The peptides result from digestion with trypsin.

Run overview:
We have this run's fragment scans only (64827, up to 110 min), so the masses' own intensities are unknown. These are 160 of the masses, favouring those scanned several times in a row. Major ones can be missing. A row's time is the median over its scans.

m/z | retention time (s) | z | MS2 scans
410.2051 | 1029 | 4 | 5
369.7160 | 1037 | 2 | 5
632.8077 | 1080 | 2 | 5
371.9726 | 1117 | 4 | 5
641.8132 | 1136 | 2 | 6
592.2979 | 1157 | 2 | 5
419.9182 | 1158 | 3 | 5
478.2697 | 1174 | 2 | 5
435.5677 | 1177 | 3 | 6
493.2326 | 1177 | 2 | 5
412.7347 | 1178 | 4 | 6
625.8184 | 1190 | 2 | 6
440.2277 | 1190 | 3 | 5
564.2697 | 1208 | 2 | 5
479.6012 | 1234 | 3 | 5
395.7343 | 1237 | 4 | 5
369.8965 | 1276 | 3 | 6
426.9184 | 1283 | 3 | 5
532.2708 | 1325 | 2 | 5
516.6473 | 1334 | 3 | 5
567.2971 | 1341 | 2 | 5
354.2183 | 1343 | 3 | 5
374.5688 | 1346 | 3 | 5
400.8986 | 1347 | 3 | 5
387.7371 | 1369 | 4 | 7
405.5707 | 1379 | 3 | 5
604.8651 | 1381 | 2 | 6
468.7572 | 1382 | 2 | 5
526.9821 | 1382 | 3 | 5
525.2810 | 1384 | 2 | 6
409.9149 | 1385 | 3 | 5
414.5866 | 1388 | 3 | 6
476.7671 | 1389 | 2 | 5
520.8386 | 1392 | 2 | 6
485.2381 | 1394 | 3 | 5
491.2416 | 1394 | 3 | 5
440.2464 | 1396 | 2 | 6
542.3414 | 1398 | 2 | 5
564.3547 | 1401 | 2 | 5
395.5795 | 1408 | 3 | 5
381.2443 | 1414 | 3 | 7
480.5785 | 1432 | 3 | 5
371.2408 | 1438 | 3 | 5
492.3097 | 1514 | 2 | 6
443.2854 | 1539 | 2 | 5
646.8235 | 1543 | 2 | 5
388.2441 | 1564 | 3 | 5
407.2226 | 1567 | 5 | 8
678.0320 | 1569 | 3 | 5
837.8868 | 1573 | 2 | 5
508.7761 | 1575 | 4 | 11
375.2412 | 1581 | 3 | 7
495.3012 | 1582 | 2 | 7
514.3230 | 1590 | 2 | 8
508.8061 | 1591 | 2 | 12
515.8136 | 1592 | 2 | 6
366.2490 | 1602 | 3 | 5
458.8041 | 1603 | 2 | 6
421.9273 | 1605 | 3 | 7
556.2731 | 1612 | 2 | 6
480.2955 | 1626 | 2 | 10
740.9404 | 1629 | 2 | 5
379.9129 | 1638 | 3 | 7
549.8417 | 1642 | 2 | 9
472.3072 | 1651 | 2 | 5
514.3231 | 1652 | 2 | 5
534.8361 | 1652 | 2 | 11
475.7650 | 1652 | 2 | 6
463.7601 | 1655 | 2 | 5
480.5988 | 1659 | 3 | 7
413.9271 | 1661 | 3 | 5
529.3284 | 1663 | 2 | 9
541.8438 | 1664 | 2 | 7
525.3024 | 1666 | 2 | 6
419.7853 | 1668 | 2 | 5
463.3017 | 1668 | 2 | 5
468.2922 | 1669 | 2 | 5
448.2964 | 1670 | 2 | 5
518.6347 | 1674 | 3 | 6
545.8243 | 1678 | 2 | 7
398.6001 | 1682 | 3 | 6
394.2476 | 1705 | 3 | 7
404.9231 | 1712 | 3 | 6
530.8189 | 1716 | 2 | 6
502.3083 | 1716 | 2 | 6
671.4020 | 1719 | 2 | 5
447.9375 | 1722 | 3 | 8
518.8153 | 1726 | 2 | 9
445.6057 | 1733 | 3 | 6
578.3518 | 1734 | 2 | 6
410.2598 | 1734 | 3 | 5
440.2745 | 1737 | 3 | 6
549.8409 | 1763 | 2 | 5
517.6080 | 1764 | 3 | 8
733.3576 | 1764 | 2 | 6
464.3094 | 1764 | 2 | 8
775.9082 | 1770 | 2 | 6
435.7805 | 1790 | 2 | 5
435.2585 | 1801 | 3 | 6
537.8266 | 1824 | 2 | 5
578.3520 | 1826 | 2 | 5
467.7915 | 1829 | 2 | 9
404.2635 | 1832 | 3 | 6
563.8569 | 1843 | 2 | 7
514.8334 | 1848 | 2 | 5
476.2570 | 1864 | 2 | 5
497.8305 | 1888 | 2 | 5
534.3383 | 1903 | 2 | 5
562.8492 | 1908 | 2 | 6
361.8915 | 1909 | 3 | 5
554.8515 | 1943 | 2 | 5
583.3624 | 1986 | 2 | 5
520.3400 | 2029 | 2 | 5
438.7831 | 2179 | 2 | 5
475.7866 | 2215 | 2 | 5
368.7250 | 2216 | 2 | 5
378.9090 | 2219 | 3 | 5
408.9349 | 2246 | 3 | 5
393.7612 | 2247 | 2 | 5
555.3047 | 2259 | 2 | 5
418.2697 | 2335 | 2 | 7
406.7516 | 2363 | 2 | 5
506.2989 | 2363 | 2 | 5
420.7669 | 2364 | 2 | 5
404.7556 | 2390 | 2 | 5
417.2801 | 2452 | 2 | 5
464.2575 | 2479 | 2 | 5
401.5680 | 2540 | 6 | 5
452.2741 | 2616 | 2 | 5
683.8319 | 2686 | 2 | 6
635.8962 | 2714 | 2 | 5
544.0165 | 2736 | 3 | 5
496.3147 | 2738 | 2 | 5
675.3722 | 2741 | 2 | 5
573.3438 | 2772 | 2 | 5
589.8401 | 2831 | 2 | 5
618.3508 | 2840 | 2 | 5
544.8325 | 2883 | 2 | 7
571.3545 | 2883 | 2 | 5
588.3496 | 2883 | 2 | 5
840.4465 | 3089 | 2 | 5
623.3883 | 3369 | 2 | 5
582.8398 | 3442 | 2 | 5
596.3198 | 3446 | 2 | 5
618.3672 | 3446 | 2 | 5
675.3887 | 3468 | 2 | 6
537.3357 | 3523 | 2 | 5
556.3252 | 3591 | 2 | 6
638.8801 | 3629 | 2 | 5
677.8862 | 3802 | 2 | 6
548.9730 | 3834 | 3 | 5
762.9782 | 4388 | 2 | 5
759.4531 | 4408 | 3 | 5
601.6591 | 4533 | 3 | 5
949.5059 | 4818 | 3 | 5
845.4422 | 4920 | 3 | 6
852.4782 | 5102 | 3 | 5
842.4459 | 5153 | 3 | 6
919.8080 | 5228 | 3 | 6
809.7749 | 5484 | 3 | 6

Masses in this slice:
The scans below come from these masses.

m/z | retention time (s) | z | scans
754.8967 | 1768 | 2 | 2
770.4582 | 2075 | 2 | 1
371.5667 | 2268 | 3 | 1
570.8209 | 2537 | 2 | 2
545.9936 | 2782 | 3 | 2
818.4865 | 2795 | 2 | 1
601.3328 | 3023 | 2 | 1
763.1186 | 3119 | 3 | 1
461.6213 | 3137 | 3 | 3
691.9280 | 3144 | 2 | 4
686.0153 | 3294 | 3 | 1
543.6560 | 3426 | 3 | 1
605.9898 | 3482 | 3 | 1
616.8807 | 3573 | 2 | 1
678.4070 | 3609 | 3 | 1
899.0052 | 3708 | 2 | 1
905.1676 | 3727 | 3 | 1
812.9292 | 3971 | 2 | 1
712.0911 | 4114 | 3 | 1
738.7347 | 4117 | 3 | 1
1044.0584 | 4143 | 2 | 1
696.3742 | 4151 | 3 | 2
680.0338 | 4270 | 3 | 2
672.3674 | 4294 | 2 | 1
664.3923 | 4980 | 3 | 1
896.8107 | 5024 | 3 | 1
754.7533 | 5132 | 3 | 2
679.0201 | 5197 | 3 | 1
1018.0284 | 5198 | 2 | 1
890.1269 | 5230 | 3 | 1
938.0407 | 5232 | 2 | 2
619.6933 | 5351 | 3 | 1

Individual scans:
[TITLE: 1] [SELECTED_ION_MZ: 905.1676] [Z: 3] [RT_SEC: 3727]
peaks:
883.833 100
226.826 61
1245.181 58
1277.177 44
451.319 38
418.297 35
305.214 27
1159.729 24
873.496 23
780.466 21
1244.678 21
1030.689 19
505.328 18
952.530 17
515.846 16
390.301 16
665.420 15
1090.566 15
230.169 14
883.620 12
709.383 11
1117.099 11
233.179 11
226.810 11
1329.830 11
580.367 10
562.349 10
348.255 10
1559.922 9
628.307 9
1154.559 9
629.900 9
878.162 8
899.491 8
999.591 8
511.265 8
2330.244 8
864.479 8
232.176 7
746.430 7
Proposed peptide: [+304.2071]-LSGM[+15.9949]TGTADTEAVEFK[+304.2071]K[+304.2071], almost certain
Matched peaks: 883.833 (precursor-CH4SO+++); 451.319 (y1+); 418.297 (b1+); 305.214 (tag ion); 1159.729 (y4+); 873.496 (y10++); 780.466 (y8++); 1030.689 (y3+); 505.328 (b2+); 952.530 (y12++); 515.846 (y3++); 390.301 (a1+); 665.420 (y6++); 1090.566 (b9-CH4SO+); 883.620 (y2+); 709.383 (b4+); 1329.830 (y6+); 580.367 (y4++); 562.349 (b3+); 1559.922 (y8+); 1154.559 (b9+); 629.900 (y5++); 899.491 (precursor-NH3+++); 746.430 (b5-CH4SO+)

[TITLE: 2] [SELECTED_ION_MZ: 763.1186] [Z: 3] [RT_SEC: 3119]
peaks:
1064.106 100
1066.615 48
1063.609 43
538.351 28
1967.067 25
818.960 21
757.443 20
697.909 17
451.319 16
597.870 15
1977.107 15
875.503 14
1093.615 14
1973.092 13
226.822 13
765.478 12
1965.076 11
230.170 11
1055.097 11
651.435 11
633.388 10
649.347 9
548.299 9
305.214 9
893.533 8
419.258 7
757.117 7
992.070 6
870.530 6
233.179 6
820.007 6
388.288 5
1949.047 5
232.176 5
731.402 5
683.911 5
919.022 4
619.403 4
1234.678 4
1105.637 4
Proposed peptide: [+304.2071]-NETLK[+304.2071]AEQNLSK[+304.2071], almost certain
Matched peaks: 538.351 (y2+); 818.960 (b9++); 757.443 (precursor-NH3+++); 697.909 (b7++); 451.319 (y1+); 597.870 (b5++); 875.503 (b10++); 1093.615 (y7+); 765.478 (y4+); 651.435 (y3+); 633.388 (b6++); 649.347 (b3+); 548.299 (b2+); 305.214 (tag ion); 893.533 (y5+); 419.258 (b1+); 757.117 (precursor-H2O+++); 870.530 (y10++); 820.007 (y9++); 919.022 (b11++)

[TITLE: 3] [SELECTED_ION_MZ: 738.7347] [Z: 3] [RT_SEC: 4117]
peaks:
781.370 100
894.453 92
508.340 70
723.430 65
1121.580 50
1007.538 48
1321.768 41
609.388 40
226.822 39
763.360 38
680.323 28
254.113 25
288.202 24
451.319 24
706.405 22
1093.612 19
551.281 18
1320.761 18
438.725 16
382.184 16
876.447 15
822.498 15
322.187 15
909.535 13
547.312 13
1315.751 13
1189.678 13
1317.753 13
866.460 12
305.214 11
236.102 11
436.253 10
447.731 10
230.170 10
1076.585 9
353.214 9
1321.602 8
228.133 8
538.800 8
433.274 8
Proposed peptide: [+304.2071]-MDETILNPSSVNTGK[+304.2071], almost certain
Matched peaks: 781.370 (b4+); 894.453 (b5+); 508.340 (y2+); 723.430 (y4+); 1121.580 (b7+); 1007.538 (b6+); 609.388 (y3+); 763.360 (b4-H2O+); 680.323 (b3+); 451.319 (y1+); 706.405 (y4-NH3+); 1093.612 (y8+); 551.281 (b2+); 876.447 (b5-H2O+); 822.498 (y5+); 909.535 (y6+); 547.312 (y8++); 866.460 (a5+); 305.214 (tag ion); 436.253 (b1+); 1076.585 (y8-NH3+); 353.214 (y4-H2O++); 228.133 (int. LN); 538.800 (y8-NH3++)

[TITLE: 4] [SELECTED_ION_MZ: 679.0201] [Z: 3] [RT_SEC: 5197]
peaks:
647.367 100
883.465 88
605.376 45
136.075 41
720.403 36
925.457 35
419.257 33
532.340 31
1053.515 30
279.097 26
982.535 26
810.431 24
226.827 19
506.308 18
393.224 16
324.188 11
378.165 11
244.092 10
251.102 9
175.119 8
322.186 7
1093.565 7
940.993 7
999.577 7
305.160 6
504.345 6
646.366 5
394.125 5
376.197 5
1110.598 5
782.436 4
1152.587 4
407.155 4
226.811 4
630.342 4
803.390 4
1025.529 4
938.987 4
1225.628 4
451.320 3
Proposed peptide: [+304.2071]-NIDYDQVYDVLAFR, almost certain
Matched peaks: 647.367 (b3+); 883.465 (y7+); 605.376 (y5+); 136.075 (immonium Y); 720.403 (y6+); 925.457 (b5+); 419.257 (b1+); 532.340 (b2+); 1053.515 (b6+); 279.097 (int. DY); 982.535 (y8+); 810.431 (b4+); 506.308 (y4+); 393.224 (y3+); 378.165 (int. VYD); 244.092 (int. DQ); 251.102 (int. DY-CO); 175.119 (y1+); 322.186 (y2+); 1093.565 (y9-NH3+); 305.160 (y2-NH3+); 504.345 (a2+); 394.125 (int. DYD); 376.197 (y3-NH3+); 1110.598 (y9+); 782.436 (a4+); 1152.587 (b7+); 407.155 (int. YDQ); 630.342 (b3-NH3+); 1225.628 (y10+)

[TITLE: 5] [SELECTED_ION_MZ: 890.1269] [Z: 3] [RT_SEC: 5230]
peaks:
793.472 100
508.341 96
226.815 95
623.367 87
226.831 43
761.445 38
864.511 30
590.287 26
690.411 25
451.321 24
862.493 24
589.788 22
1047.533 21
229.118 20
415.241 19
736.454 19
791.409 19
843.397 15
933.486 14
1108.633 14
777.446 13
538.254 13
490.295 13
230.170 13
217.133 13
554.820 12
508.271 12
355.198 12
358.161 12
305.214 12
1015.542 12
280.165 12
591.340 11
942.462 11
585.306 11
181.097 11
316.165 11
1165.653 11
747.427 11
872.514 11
Proposed peptide: VEEPTVGMVFSVNNGPFAGLDGK[+304.2071], almost certain
Matched peaks: 793.472 (y5+); 508.341 (y2+); 623.367 (y3+); 864.511 (y6+); 451.321 (y1+); 229.118 (b2+); 736.454 (y4+); 843.397 (b8+); 1108.633 (y8+); 538.254 (b5-H2O+); 554.820 (y8++); 355.198 (int. PTVG); 358.161 (b3+); 305.214 (tag ion); 942.462 (b9+); 585.306 (int. PTVGMV); 316.165 (int. PFA); 1165.653 (y9+)

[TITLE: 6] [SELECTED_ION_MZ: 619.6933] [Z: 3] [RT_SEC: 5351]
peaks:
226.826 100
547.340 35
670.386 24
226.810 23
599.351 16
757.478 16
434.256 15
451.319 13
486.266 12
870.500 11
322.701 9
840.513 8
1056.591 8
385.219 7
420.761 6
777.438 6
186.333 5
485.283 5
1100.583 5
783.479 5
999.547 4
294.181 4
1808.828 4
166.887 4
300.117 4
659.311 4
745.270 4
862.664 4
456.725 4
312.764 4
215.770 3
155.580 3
Proposed peptide: [+304.2071]-ELPLTESLALTID[-18.0106]R, more likely than not
Matched peaks: 547.340 (b2+); 670.386 (y6+); 599.351 (y5+); 757.478 (b4+); 434.256 (b1+); 486.266 (y4+); 870.500 (y8+); 840.513 (b5-H2O+); 1056.591 (b7-H2O+); 385.219 (y3+); 1100.583 (y10+); 999.547 (y9+)

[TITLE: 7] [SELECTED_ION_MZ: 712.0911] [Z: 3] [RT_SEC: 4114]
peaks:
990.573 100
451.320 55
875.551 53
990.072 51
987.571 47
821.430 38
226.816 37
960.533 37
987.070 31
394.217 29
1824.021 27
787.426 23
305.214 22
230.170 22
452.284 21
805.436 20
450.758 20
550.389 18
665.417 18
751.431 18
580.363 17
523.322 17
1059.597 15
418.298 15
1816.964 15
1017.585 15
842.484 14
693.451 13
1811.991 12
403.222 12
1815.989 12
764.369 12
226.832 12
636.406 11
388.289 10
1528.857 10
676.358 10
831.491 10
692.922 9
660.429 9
Proposed peptide: [+304.2071]-FAIDQ[+0.9840]EK[+304.2071]LEK[+304.2071], highly likely
Matched peaks: 451.320 (y1+); 305.214 (tag ion); 452.284 (b1+); 751.431 (b4+); 580.363 (y2+); 523.322 (b2+); 842.484 (b9++); 693.451 (y3+); 636.406 (b3+)

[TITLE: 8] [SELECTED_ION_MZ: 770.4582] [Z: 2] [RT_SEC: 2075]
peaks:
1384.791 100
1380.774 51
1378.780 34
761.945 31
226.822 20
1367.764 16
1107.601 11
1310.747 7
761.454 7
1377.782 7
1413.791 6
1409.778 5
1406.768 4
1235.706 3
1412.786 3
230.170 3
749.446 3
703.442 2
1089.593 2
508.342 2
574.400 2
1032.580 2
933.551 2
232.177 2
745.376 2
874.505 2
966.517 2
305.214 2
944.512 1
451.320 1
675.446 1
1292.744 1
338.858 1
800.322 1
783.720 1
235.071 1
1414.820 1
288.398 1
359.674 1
Proposed peptide: [+304.2071]-LREGNSAGK[+304.2071], almost certain
Matched peaks: 761.945 (precursor-NH3++); 761.454 (precursor-H2O++); 703.442 (b3+); 1089.593 (b8+); 508.342 (y2+); 574.400 (b2+); 1032.580 (b7+); 874.505 (b5+); 966.517 (y7+); 305.214 (tag ion); 944.512 (b6-NH3+); 451.320 (y1+); 675.446 (a3+)

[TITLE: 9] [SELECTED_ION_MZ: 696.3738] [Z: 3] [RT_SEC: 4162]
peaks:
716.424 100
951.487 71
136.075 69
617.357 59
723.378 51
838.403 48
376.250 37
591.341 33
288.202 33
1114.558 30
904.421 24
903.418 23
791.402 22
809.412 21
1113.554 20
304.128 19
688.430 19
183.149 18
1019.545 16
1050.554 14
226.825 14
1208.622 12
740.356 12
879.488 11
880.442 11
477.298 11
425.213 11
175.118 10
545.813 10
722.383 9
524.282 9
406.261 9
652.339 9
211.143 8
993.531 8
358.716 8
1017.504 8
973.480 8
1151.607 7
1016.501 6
Proposed peptide: [+304.2071]-APSGVYGTVIDAQVYSR, almost certain
Matched peaks: 716.424 (b5+); 951.487 (y8+); 136.075 (immonium Y); 617.357 (b4+); 723.378 (y6+); 838.403 (y7+); 376.250 (b1+); 688.430 (a5+); 1019.545 (b8-H2O+); 1050.554 (y9+); 1208.622 (y11+); 879.488 (b6+); 425.213 (y3+); 175.118 (y1+); 524.282 (y4+); 652.339 (y5+); 1151.607 (y10+)
Likely co-fragmented peptide: [+304.2071]-TANMSYPIYSSYDIR, charge 3, m/z 695.68; its peaks: 288.202 (y2+); 477.298 (b2+); 591.341 (b3+); 722.383 (b4+); 740.356 (y6+); 809.412 (b5+); 903.418 (y7+); 1016.501 (y8+); 1113.554 (y9+)

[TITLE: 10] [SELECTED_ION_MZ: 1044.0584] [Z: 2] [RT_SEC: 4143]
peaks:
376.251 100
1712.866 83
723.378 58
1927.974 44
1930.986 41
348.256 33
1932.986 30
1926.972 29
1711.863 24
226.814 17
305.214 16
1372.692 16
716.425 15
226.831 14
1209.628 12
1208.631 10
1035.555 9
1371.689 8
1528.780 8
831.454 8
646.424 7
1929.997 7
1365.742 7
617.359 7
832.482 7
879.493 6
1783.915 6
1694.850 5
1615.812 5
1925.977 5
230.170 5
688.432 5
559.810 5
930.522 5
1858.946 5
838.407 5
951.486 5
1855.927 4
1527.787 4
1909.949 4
The same neutral mass as scan 9, in a different charge state and at about the same time. The peaks in common include scan 9's b1+, b4+, b5+, b6+, y6+, y7+, y8+ and y11+.
Proposed peptide: [+304.2071]-APSGVYGTVIDAQVYSR, almost certain
Matched peaks: 376.251 (b1+); 723.378 (y6+); 348.256 (a1+); 1711.863 (y16+); 305.214 (tag ion); 716.425 (b5+); 1209.628 (y11+ isotope); 1208.631 (y11+); 1035.555 (precursor-NH3++); 1371.689 (y12+); 617.359 (b4+); 879.493 (b6+); 1694.850 (y16-NH3+); 688.432 (a5+); 838.407 (y7+); 951.486 (y8+); 1527.787 (y14+)

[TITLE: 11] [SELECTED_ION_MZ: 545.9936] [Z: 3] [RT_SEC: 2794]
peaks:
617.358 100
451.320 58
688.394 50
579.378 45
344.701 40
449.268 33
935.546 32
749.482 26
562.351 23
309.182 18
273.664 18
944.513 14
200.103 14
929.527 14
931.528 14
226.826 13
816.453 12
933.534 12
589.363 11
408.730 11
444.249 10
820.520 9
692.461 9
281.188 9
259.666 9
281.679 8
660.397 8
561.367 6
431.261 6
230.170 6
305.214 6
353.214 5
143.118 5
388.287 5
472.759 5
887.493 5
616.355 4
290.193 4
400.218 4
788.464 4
Proposed peptide: [+304.2071]-GSPAAQAGLQK[+304.2071], almost certain
Matched peaks: 617.358 (b4+); 451.320 (y1+); 688.394 (b5+); 579.378 (y2+); 449.268 (b2+); 749.482 (y4+); 562.351 (y2-NH3+); 944.513 (b8+); 200.103 (int. AQ); 816.453 (b6+); 589.363 (a4+); 820.520 (y5+); 692.461 (y3+); 281.679 (y2-NH3++); 660.397 (a5+); 561.367 (y2-H2O+); 431.261 (b2-H2O+); 305.214 (tag ion); 887.493 (b7+); 290.193 (y2++)

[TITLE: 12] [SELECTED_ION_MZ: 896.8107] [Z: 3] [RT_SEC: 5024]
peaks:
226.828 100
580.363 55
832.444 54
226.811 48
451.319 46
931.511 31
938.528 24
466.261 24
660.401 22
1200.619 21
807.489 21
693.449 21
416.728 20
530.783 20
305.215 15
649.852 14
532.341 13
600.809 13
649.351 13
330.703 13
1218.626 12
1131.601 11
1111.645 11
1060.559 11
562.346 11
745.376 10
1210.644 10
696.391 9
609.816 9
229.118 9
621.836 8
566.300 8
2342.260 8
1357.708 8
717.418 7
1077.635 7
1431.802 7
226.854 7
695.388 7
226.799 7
Proposed peptide: [+304.2071]-NIQGDVEASLFSGQMNIEK[+304.2071], almost certain
Matched peaks: 580.363 (y2+); 832.444 (b5+); 451.319 (y1+); 931.511 (b6+); 938.528 (y5+); 660.401 (b3+); 1200.619 (b9-H2O+); 807.489 (y4+); 693.449 (y3+); 305.215 (tag ion); 532.341 (b2+); 1218.626 (b9+); 1131.601 (b8+); 1060.559 (b7+); 562.346 (y2-H2O+); 1210.644 (y8+); 229.118 (int. VE); 1357.708 (y9+); 717.418 (b4+)

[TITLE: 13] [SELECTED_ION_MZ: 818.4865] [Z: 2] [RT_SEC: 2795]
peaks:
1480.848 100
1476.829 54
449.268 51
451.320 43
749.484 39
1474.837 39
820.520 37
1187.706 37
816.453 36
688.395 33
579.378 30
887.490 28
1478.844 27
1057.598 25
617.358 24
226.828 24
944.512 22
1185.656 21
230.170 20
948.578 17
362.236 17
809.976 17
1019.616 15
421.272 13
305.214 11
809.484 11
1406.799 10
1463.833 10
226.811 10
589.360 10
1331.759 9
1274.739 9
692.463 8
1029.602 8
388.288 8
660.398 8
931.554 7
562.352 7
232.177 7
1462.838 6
Same neutral mass as scan 11, in a different charge state and at about the same time. Shared peaks include scan 11's b6+, b7+, b8+, y1+, y2+, y3+, y4+ and y5+.
Proposed peptide: [+304.2071]-GSPAAQAGLQK[+304.2071], almost certain
Matched peaks: 449.268 (b2+); 451.320 (y1+); 749.484 (y4+); 820.520 (y5+); 1187.706 (y9+); 816.453 (b6+); 688.395 (b5+); 579.378 (y2+); 887.490 (b7+); 1057.598 (b9+); 617.358 (b4+); 944.512 (b8+); 1185.656 (b10+); 948.578 (y6+); 362.236 (b1+); 809.976 (precursor-NH3++); 1019.616 (y7+); 421.272 (a2+); 305.214 (tag ion); 809.484 (precursor-H2O++); 589.360 (a4+); 1274.739 (y10+); 692.463 (y3+); 1029.602 (a9+); 660.398 (a5+); 931.554 (y6-NH3+); 562.352 (y2-NH3+)

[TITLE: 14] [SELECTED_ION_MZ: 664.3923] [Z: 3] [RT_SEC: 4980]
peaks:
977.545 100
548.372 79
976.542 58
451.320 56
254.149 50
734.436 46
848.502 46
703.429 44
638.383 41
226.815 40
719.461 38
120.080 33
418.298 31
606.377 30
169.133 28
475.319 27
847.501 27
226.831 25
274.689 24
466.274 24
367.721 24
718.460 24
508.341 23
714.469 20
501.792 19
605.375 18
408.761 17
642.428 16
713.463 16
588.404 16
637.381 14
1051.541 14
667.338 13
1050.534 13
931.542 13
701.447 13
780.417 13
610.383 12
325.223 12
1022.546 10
Proposed peptide: [+304.2071]-LGLDLDAAALPEGK[+304.2071], almost certain
Matched peaks: 451.320 (y1+); 734.436 (y4+); 703.429 (b4+); 418.298 (b1+); 475.319 (b2+); 367.721 (y4++); 508.341 (y2+); 588.404 (b3+); 637.381 (y3+); 931.542 (b6+)

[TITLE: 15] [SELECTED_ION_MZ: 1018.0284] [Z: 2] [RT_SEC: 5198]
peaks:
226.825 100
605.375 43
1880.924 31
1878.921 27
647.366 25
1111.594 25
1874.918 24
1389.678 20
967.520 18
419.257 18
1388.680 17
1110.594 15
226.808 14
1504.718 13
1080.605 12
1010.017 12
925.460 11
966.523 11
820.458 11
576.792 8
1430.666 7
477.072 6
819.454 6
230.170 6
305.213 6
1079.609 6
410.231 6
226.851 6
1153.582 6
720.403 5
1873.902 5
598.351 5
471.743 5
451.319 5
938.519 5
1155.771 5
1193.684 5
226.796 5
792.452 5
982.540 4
The same neutral mass as scan 4, at another charge and at about the same time. Recurring here: that scan's b1+, b3+, b5+, y5+, y6+, y8+ and y9+.
Proposed peptide: [+304.2071]-NIDYDQVYDVLAFR, highly likely
Matched peaks: 605.375 (y5+); 647.366 (b3+); 1389.678 (y11+ isotope); 419.257 (b1+); 1388.680 (y11+); 1110.594 (y9+); 925.460 (b5+); 1430.666 (b9+); 305.213 (tag ion); 720.403 (y6+); 982.540 (y8+)

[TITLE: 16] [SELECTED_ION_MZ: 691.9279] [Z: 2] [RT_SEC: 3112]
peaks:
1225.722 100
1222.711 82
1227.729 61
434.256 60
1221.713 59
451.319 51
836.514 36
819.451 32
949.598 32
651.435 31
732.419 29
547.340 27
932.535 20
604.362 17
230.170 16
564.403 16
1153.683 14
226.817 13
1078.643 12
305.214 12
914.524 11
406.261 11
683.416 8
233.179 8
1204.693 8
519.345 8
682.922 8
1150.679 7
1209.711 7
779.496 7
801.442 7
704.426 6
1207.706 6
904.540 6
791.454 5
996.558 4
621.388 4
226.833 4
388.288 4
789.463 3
Proposed peptide: [+304.2071]-EIGQSIK[+304.2071], almost certain
Matched peaks: 434.256 (b1+); 451.319 (y1+); 836.514 (y5+); 819.451 (b5+); 949.598 (y6+); 651.435 (y3+); 732.419 (b4+); 547.340 (b2+); 932.535 (b6+); 604.362 (b3+); 564.403 (y2+); 305.214 (tag ion); 914.524 (b6-H2O+); 406.261 (a1+); 683.416 (precursor-NH3++); 519.345 (a2+); 682.922 (precursor-H2O++); 779.496 (y4+); 801.442 (b5-H2O+); 704.426 (a4+); 904.540 (a6+); 791.454 (a5+)

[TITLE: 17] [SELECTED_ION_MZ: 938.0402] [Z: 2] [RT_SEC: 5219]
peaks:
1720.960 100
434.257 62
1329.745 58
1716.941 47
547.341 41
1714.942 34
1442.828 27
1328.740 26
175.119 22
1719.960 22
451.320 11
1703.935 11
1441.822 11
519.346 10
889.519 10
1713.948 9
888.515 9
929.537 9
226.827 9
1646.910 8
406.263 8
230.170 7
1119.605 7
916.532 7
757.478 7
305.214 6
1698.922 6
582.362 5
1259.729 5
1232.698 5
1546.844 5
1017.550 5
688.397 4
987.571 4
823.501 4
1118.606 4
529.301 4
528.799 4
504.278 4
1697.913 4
Proposed peptide: [+304.2071]-ELPLTESLALTIDR, almost certain
Matched peaks: 434.257 (b1+); 547.341 (b2+); 1328.740 (y12+); 175.119 (y1+); 1441.822 (y13+); 519.346 (a2+); 889.519 (y8+ isotope); 888.515 (y8+); 406.263 (a1+); 757.478 (b4+); 305.214 (tag ion); 1017.550 (y9+); 688.397 (y6+); 987.571 (b6+); 1118.606 (y10+); 504.278 (y4+)

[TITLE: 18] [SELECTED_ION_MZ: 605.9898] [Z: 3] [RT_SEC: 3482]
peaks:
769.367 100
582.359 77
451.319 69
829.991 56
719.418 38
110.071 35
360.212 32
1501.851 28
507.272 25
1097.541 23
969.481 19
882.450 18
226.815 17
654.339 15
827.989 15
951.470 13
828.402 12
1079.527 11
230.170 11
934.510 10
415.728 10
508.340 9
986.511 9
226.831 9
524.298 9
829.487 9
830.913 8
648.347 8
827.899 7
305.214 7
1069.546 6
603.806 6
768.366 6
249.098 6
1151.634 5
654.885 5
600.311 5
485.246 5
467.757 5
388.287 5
Proposed peptide: [+304.2071]-SDFDLSQHMK[+304.2071], almost certain
Matched peaks: 769.367 (b4+); 582.359 (y2+); 451.319 (y1+); 719.418 (y3+); 110.071 (immonium H); 360.212 (y3++); 507.272 (b2+); 1097.541 (b7+); 969.481 (b6+); 882.450 (b5+); 654.339 (b3+); 951.470 (b6-H2O+); 1079.527 (b7-H2O+); 934.510 (y5+); 415.728 (y4-NH3++); 524.298 (y6++); 305.214 (tag ion); 1069.546 (a7+); 600.311 (precursor-NH3+++); 467.757 (y5++)

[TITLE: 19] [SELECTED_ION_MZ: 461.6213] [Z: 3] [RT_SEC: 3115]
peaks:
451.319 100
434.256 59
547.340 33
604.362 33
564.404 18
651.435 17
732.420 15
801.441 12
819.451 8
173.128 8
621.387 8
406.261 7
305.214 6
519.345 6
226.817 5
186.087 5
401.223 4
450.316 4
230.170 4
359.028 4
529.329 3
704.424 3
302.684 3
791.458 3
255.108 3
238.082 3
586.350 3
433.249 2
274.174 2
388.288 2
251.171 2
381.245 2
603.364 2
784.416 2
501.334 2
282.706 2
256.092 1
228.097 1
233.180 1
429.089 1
Same neutral mass as scan 16, at another charge and at about the same time. Shared peaks include that scan's b1+, b2+, b3+, b4+, b5+, y1+, y2+ and y3+.
Proposed peptide: [+304.2071]-EIGQSIK[+304.2071], almost certain
Matched peaks: 451.319 (y1+); 434.256 (b1+); 547.340 (b2+); 604.362 (b3+); 564.404 (y2+); 651.435 (y3+); 732.420 (b4+); 801.441 (b5-H2O+); 819.451 (b5+); 406.261 (a1+); 305.214 (tag ion); 519.345 (a2+); 186.087 (int. GQ); 529.329 (b2-H2O+); 704.424 (a4+); 791.458 (a5+); 586.350 (b3-H2O+); 381.245 (y4-H2O++); 282.706 (y2++)

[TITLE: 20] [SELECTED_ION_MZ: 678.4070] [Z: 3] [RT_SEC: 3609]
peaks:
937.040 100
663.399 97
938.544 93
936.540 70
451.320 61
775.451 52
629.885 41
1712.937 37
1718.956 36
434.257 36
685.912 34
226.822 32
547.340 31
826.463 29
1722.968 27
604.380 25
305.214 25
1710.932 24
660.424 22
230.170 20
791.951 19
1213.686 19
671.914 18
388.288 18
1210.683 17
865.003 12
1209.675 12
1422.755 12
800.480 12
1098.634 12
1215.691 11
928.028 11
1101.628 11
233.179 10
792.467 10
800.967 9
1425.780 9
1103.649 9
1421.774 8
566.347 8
Proposed peptide: [+304.2071]-ELIDK[+304.2071]YPDK[+304.2071], almost certain
Matched peaks: 663.399 (y3+); 451.320 (y1+); 775.451 (b4+); 629.885 (y5++); 434.257 (b1+); 685.912 (b6++); 547.340 (b2+); 826.463 (y4+); 604.380 (b5++); 305.214 (tag ion); 660.424 (b3+); 791.951 (b8++); 800.480 (y8++); 566.347 (y2+)

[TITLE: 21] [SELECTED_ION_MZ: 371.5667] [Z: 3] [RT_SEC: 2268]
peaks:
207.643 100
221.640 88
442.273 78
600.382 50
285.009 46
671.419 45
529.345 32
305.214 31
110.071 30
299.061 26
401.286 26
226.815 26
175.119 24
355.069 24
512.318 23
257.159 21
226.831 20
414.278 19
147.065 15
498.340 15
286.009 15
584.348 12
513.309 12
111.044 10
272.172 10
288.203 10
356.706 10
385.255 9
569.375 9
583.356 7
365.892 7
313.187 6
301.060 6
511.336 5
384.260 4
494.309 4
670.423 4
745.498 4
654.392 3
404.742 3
Proposed peptide: [+304.2071]-HAAQLLR, almost certain
Matched peaks: 221.640 (b1++); 442.273 (b1+); 600.382 (y5+); 671.419 (y6+); 529.345 (y4+); 305.214 (tag ion); 110.071 (immonium H); 401.286 (y3+); 175.119 (y1+); 512.318 (y4-NH3+); 257.159 (b2++); 414.278 (a1+); 584.348 (b3+); 513.309 (b2+); 288.203 (y2+); 356.706 (b4++); 583.356 (y5-NH3+); 365.892 (precursor-NH3+++); 313.187 (int. AQL); 511.336 (y4-H2O+); 384.260 (y3-NH3+); 654.392 (y6-NH3+)

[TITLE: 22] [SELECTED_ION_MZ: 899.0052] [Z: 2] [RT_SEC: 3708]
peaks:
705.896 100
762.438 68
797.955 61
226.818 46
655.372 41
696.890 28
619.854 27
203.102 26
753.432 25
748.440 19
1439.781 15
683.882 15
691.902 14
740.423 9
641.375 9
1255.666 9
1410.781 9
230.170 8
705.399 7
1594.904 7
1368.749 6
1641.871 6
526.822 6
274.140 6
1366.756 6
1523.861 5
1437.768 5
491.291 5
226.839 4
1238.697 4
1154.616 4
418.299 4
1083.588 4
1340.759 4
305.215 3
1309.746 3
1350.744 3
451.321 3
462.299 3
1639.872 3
Proposed peptide: [+304.2071]-WK[+304.2071]EGEATLAPS, almost certain
Matched peaks: 705.896 (b7++); 762.438 (b8++); 797.955 (b9++); 655.372 (b6++); 696.890 (b7-H2O++); 619.854 (b5++); 203.102 (y2+); 753.432 (b8-H2O++); 1410.781 (b7+); 1594.904 (b9+); 274.140 (y3+); 1523.861 (b8+); 491.291 (b1+); 1238.697 (b5+); 305.215 (tag ion); 1309.746 (b6+)

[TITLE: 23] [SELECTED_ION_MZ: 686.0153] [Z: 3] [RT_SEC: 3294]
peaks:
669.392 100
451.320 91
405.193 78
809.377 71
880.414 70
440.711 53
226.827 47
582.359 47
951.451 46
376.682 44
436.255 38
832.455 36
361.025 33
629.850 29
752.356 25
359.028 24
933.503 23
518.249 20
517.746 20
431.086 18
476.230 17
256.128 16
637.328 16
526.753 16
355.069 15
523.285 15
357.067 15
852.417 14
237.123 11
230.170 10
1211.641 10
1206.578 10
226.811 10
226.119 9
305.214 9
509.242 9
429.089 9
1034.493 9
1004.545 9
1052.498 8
Proposed peptide: [+304.2071]-MSNDGAATATYSMK[+304.2071], almost certain
Matched peaks: 669.392 (y3+); 451.320 (y1+); 809.377 (b5+); 880.414 (b6+); 582.359 (y2+); 951.451 (b7+); 436.255 (b1+); 832.455 (y4+); 752.356 (b4+); 933.503 (y5+); 637.328 (b3+); 523.285 (b2+); 852.417 (a6+); 1206.578 (b10-H2O+); 305.214 (tag ion); 1034.493 (b8-H2O+); 1004.545 (y6+); 1052.498 (b8+)

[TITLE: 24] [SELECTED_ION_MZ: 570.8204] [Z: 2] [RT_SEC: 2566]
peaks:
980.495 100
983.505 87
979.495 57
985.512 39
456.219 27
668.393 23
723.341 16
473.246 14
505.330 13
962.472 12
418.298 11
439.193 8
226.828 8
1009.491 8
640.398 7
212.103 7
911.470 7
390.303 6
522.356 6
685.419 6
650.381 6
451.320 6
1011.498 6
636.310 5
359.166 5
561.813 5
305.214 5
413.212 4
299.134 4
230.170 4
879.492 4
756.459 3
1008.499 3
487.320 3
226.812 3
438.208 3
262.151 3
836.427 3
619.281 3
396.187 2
Proposed peptide: [+304.2071]-ISYPNSR, almost certain
Matched peaks: 456.219 (y4-NH3+); 668.393 (b3+); 723.341 (y6+); 473.246 (y4+); 505.330 (b2+); 418.298 (b1+); 640.398 (a3+); 390.303 (a1+); 650.381 (b3-H2O+); 636.310 (y5+); 359.166 (y3-NH3+); 561.813 (precursor-H2O++); 305.214 (tag ion); 299.134 (int. PNS); 879.492 (b5+); 487.320 (b2-H2O+); 262.151 (y2+); 619.281 (y5-NH3+)

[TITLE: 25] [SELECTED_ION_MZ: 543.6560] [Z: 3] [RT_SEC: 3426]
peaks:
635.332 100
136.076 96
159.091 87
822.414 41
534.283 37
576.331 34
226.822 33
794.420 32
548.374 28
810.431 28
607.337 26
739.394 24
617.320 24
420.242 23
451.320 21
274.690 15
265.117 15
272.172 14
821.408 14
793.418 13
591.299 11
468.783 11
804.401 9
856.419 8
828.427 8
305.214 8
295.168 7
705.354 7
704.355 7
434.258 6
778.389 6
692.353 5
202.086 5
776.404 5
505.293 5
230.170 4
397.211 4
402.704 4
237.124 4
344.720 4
Proposed peptide: [+304.2071]-EAAYALGTPK[+304.2071], almost certain
Matched peaks: 136.076 (immonium Y); 576.331 (b3+); 548.374 (y2+); 810.431 (b5+); 739.394 (b4+); 451.320 (y1+); 274.690 (y2++); 305.214 (tag ion); 434.258 (b1+); 505.293 (b2+); 344.720 (y4-H2O++)

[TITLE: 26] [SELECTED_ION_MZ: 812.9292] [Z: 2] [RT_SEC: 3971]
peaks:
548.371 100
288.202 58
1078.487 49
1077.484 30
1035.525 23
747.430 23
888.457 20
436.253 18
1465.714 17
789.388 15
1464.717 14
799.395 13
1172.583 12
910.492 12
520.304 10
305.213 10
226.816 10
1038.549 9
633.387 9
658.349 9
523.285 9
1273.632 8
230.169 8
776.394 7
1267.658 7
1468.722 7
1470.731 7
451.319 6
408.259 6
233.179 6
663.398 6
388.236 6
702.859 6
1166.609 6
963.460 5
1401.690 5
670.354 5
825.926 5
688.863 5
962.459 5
Proposed peptide: [+304.2071]-MSFEYDPK[+304.2071], almost certain
Matched peaks: 548.371 (y2+); 1077.484 (b6+); 436.253 (b1+); 799.395 (b4+); 1172.583 (y7-NH3+); 305.213 (tag ion); 523.285 (b2+); 451.319 (y1+); 408.259 (a1+); 663.398 (y3+); 963.460 (b5+ isotope); 670.354 (b3+); 962.459 (b5+)
Likely co-fragmented peptide: [+304.2071]-TNLNYQQTHFVMSAPDIR, charge 3, m/z 813.75; its peaks: 288.202 (y2+); 520.304 (b2+); 633.387 (b3+); 658.349 (y6+); 747.430 (b4+); 789.388 (y7+); 888.457 (y8+); 910.492 (b5+); 1035.525 (y9+); 1038.549 (b6+); 1166.609 (b7+); 1267.658 (b8+); 1273.632 (y11+); 1401.690 (y12+)

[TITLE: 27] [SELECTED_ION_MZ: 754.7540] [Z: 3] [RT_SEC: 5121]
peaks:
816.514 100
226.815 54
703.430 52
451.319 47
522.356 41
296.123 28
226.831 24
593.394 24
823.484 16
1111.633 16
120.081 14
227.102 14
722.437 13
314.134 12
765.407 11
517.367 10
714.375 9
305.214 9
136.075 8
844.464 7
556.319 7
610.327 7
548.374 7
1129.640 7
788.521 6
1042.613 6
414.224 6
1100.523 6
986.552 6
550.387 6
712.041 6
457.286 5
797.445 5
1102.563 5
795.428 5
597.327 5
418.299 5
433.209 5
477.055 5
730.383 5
Proposed peptide: [+304.2071]-LVADLPESFYTQ[+0.9840]AAK[+304.2071], almost certain
Matched peaks: 816.514 (b5+); 703.430 (b4+); 451.319 (y1+); 522.356 (y2+); 296.123 (int. PES-H2O); 593.394 (y3+); 823.484 (y5+); 1111.633 (b8-H2O+); 120.081 (immonium F); 227.102 (int. PE); 722.437 (y4+); 314.134 (int. PES); 517.367 (b2+); 305.214 (tag ion); 136.075 (immonium Y); 1129.640 (b8+); 788.521 (a5+); 1042.613 (b7+); 986.552 (y6+); 418.299 (b1+)

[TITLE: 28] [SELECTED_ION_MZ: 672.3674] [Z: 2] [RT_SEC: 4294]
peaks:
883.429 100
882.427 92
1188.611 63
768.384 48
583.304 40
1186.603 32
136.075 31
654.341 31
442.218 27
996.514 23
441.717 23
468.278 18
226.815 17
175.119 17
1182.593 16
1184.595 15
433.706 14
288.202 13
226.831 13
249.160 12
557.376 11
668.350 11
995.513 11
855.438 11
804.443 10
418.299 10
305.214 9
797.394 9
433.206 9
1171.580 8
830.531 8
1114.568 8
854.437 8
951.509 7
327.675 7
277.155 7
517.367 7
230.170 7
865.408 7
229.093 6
Proposed peptide: [+304.2071]-LEEAGFAFR, highly likely
Matched peaks: 175.119 (y1+); 668.350 (y6+); 804.443 (b5+); 418.299 (b1+); 305.214 (tag ion); 797.394 (y7+); 951.509 (b6+)

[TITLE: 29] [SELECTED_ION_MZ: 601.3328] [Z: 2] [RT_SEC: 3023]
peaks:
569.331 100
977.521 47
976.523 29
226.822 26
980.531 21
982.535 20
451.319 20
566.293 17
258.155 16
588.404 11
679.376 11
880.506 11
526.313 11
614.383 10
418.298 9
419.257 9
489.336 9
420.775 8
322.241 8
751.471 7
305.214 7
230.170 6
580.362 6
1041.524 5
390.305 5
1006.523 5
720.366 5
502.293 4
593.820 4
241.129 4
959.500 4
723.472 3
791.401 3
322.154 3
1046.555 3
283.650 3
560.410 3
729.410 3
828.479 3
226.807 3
Proposed peptide: [+304.2071]-IAVYEM[+15.9949]R, highly likely
Matched peaks: 569.331 (precursor-CH4SO++); 258.155 (y2-CH4SO+); 588.404 (b3+); 880.506 (b5+); 418.298 (b1+); 489.336 (b2+); 751.471 (b4+); 305.214 (tag ion); 390.305 (a1+); 720.366 (y6-CH4SO+); 723.472 (a4+); 322.154 (y2+); 560.410 (a3+)

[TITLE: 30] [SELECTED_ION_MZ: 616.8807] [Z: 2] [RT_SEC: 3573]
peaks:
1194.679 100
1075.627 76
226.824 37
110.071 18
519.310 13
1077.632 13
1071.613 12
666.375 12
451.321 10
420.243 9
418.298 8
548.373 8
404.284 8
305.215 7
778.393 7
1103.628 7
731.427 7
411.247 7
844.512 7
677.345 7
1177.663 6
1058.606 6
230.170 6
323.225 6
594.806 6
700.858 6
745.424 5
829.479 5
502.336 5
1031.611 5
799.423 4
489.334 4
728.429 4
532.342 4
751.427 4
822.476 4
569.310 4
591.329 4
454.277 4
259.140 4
Proposed peptide: [+304.2071]-VTPELITR, highly likely
Matched peaks: 404.284 (b1+); 305.215 (tag ion); 731.427 (b4+); 844.512 (b5+); 829.479 (y7+); 502.336 (y4+); 728.429 (y6+); 259.140 (y2-NH3+)

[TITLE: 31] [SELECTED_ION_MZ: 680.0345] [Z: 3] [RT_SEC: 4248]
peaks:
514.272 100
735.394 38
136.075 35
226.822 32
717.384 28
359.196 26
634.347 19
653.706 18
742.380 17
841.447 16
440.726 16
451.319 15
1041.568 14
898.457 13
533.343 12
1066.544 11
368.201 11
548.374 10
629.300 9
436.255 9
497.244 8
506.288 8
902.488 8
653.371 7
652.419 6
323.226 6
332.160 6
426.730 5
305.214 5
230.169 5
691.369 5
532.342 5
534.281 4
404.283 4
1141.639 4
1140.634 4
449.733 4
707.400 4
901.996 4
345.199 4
Proposed peptide: [+304.2071]-GGSQTYVSLVIDPQNR, almost certain
Matched peaks: 514.272 (y4+); 735.394 (b5+); 136.075 (immonium Y); 717.384 (b5-H2O+); 634.347 (b4+); 742.380 (y6+); 841.447 (y7+); 1041.568 (y9+); 898.457 (b6+); 1066.544 (b8-H2O+); 629.300 (y5+); 497.244 (y4-NH3+); 506.288 (b3+); 305.214 (tag ion); 1141.639 (y10+ isotope); 1140.634 (y10+); 707.400 (a5+)

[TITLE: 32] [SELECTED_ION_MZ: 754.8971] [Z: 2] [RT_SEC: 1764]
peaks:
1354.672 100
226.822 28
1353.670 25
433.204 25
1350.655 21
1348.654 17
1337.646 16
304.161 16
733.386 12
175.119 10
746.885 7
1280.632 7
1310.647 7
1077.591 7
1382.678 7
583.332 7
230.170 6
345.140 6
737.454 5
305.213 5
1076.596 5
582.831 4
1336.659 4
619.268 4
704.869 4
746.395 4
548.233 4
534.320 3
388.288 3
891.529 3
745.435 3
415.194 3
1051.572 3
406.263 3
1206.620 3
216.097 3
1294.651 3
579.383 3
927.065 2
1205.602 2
Proposed peptide: TNELK[+304.2071]ADEER, almost certain
Matched peaks: 433.204 (y3+); 304.161 (y2+); 175.119 (y1+); 345.140 (b3+); 305.213 (tag ion); 1076.596 (b7+); 582.831 (y7++); 619.268 (y5+); 548.233 (y4+); 415.194 (y3-H2O+); 1051.572 (y6+); 216.097 (b2+)

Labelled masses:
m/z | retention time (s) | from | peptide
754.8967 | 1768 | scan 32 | TNELK[+304.2071]ADEER
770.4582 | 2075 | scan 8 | [+304.2071]-LREGNSAGK[+304.2071]
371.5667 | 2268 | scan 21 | [+304.2071]-HAAQLLR
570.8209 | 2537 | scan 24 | [+304.2071]-ISYPNSR
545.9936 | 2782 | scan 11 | [+304.2071]-GSPAAQAGLQK[+304.2071]
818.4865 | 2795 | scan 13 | [+304.2071]-GSPAAQAGLQK[+304.2071]
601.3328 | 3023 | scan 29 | [+304.2071]-IAVYEM[+15.9949]R
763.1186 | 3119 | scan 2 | [+304.2071]-NETLK[+304.2071]AEQNLSK[+304.2071]
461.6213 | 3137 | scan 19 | [+304.2071]-EIGQSIK[+304.2071]
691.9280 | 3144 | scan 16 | [+304.2071]-EIGQSIK[+304.2071]
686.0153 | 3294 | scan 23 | [+304.2071]-MSNDGAATATYSMK[+304.2071]
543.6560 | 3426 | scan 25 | [+304.2071]-EAAYALGTPK[+304.2071]
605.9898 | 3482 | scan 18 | [+304.2071]-SDFDLSQHMK[+304.2071]
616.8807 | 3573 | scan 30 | [+304.2071]-VTPELITR
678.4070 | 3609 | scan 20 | [+304.2071]-ELIDK[+304.2071]YPDK[+304.2071]
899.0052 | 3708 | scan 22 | [+304.2071]-WK[+304.2071]EGEATLAPS
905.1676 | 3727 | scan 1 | [+304.2071]-LSGM[+15.9949]TGTADTEAVEFK[+304.2071]K[+304.2071]
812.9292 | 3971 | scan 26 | [+304.2071]-MSFEYDPK[+304.2071]
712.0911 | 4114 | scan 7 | [+304.2071]-FAIDQ[+0.9840]EK[+304.2071]LEK[+304.2071]
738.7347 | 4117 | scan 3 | [+304.2071]-MDETILNPSSVNTGK[+304.2071]
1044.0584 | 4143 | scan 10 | [+304.2071]-APSGVYGTVIDAQVYSR
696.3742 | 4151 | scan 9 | [+304.2071]-APSGVYGTVIDAQVYSR
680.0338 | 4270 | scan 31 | [+304.2071]-GGSQTYVSLVIDPQNR
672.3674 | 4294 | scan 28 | [+304.2071]-LEEAGFAFR
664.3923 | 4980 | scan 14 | [+304.2071]-LGLDLDAAALPEGK[+304.2071]
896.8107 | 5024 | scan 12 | [+304.2071]-NIQGDVEASLFSGQMNIEK[+304.2071]
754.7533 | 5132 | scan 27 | [+304.2071]-LVADLPESFYTQ[+0.9840]AAK[+304.2071]
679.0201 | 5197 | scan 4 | [+304.2071]-NIDYDQVYDVLAFR
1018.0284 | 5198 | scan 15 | [+304.2071]-NIDYDQVYDVLAFR
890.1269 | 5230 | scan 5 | VEEPTVGMVFSVNNGPFAGLDGK[+304.2071]
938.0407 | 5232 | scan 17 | [+304.2071]-ELPLTESLALTIDR
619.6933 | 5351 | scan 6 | [+304.2071]-ELPLTESLALTID[-18.0106]R (uncertain)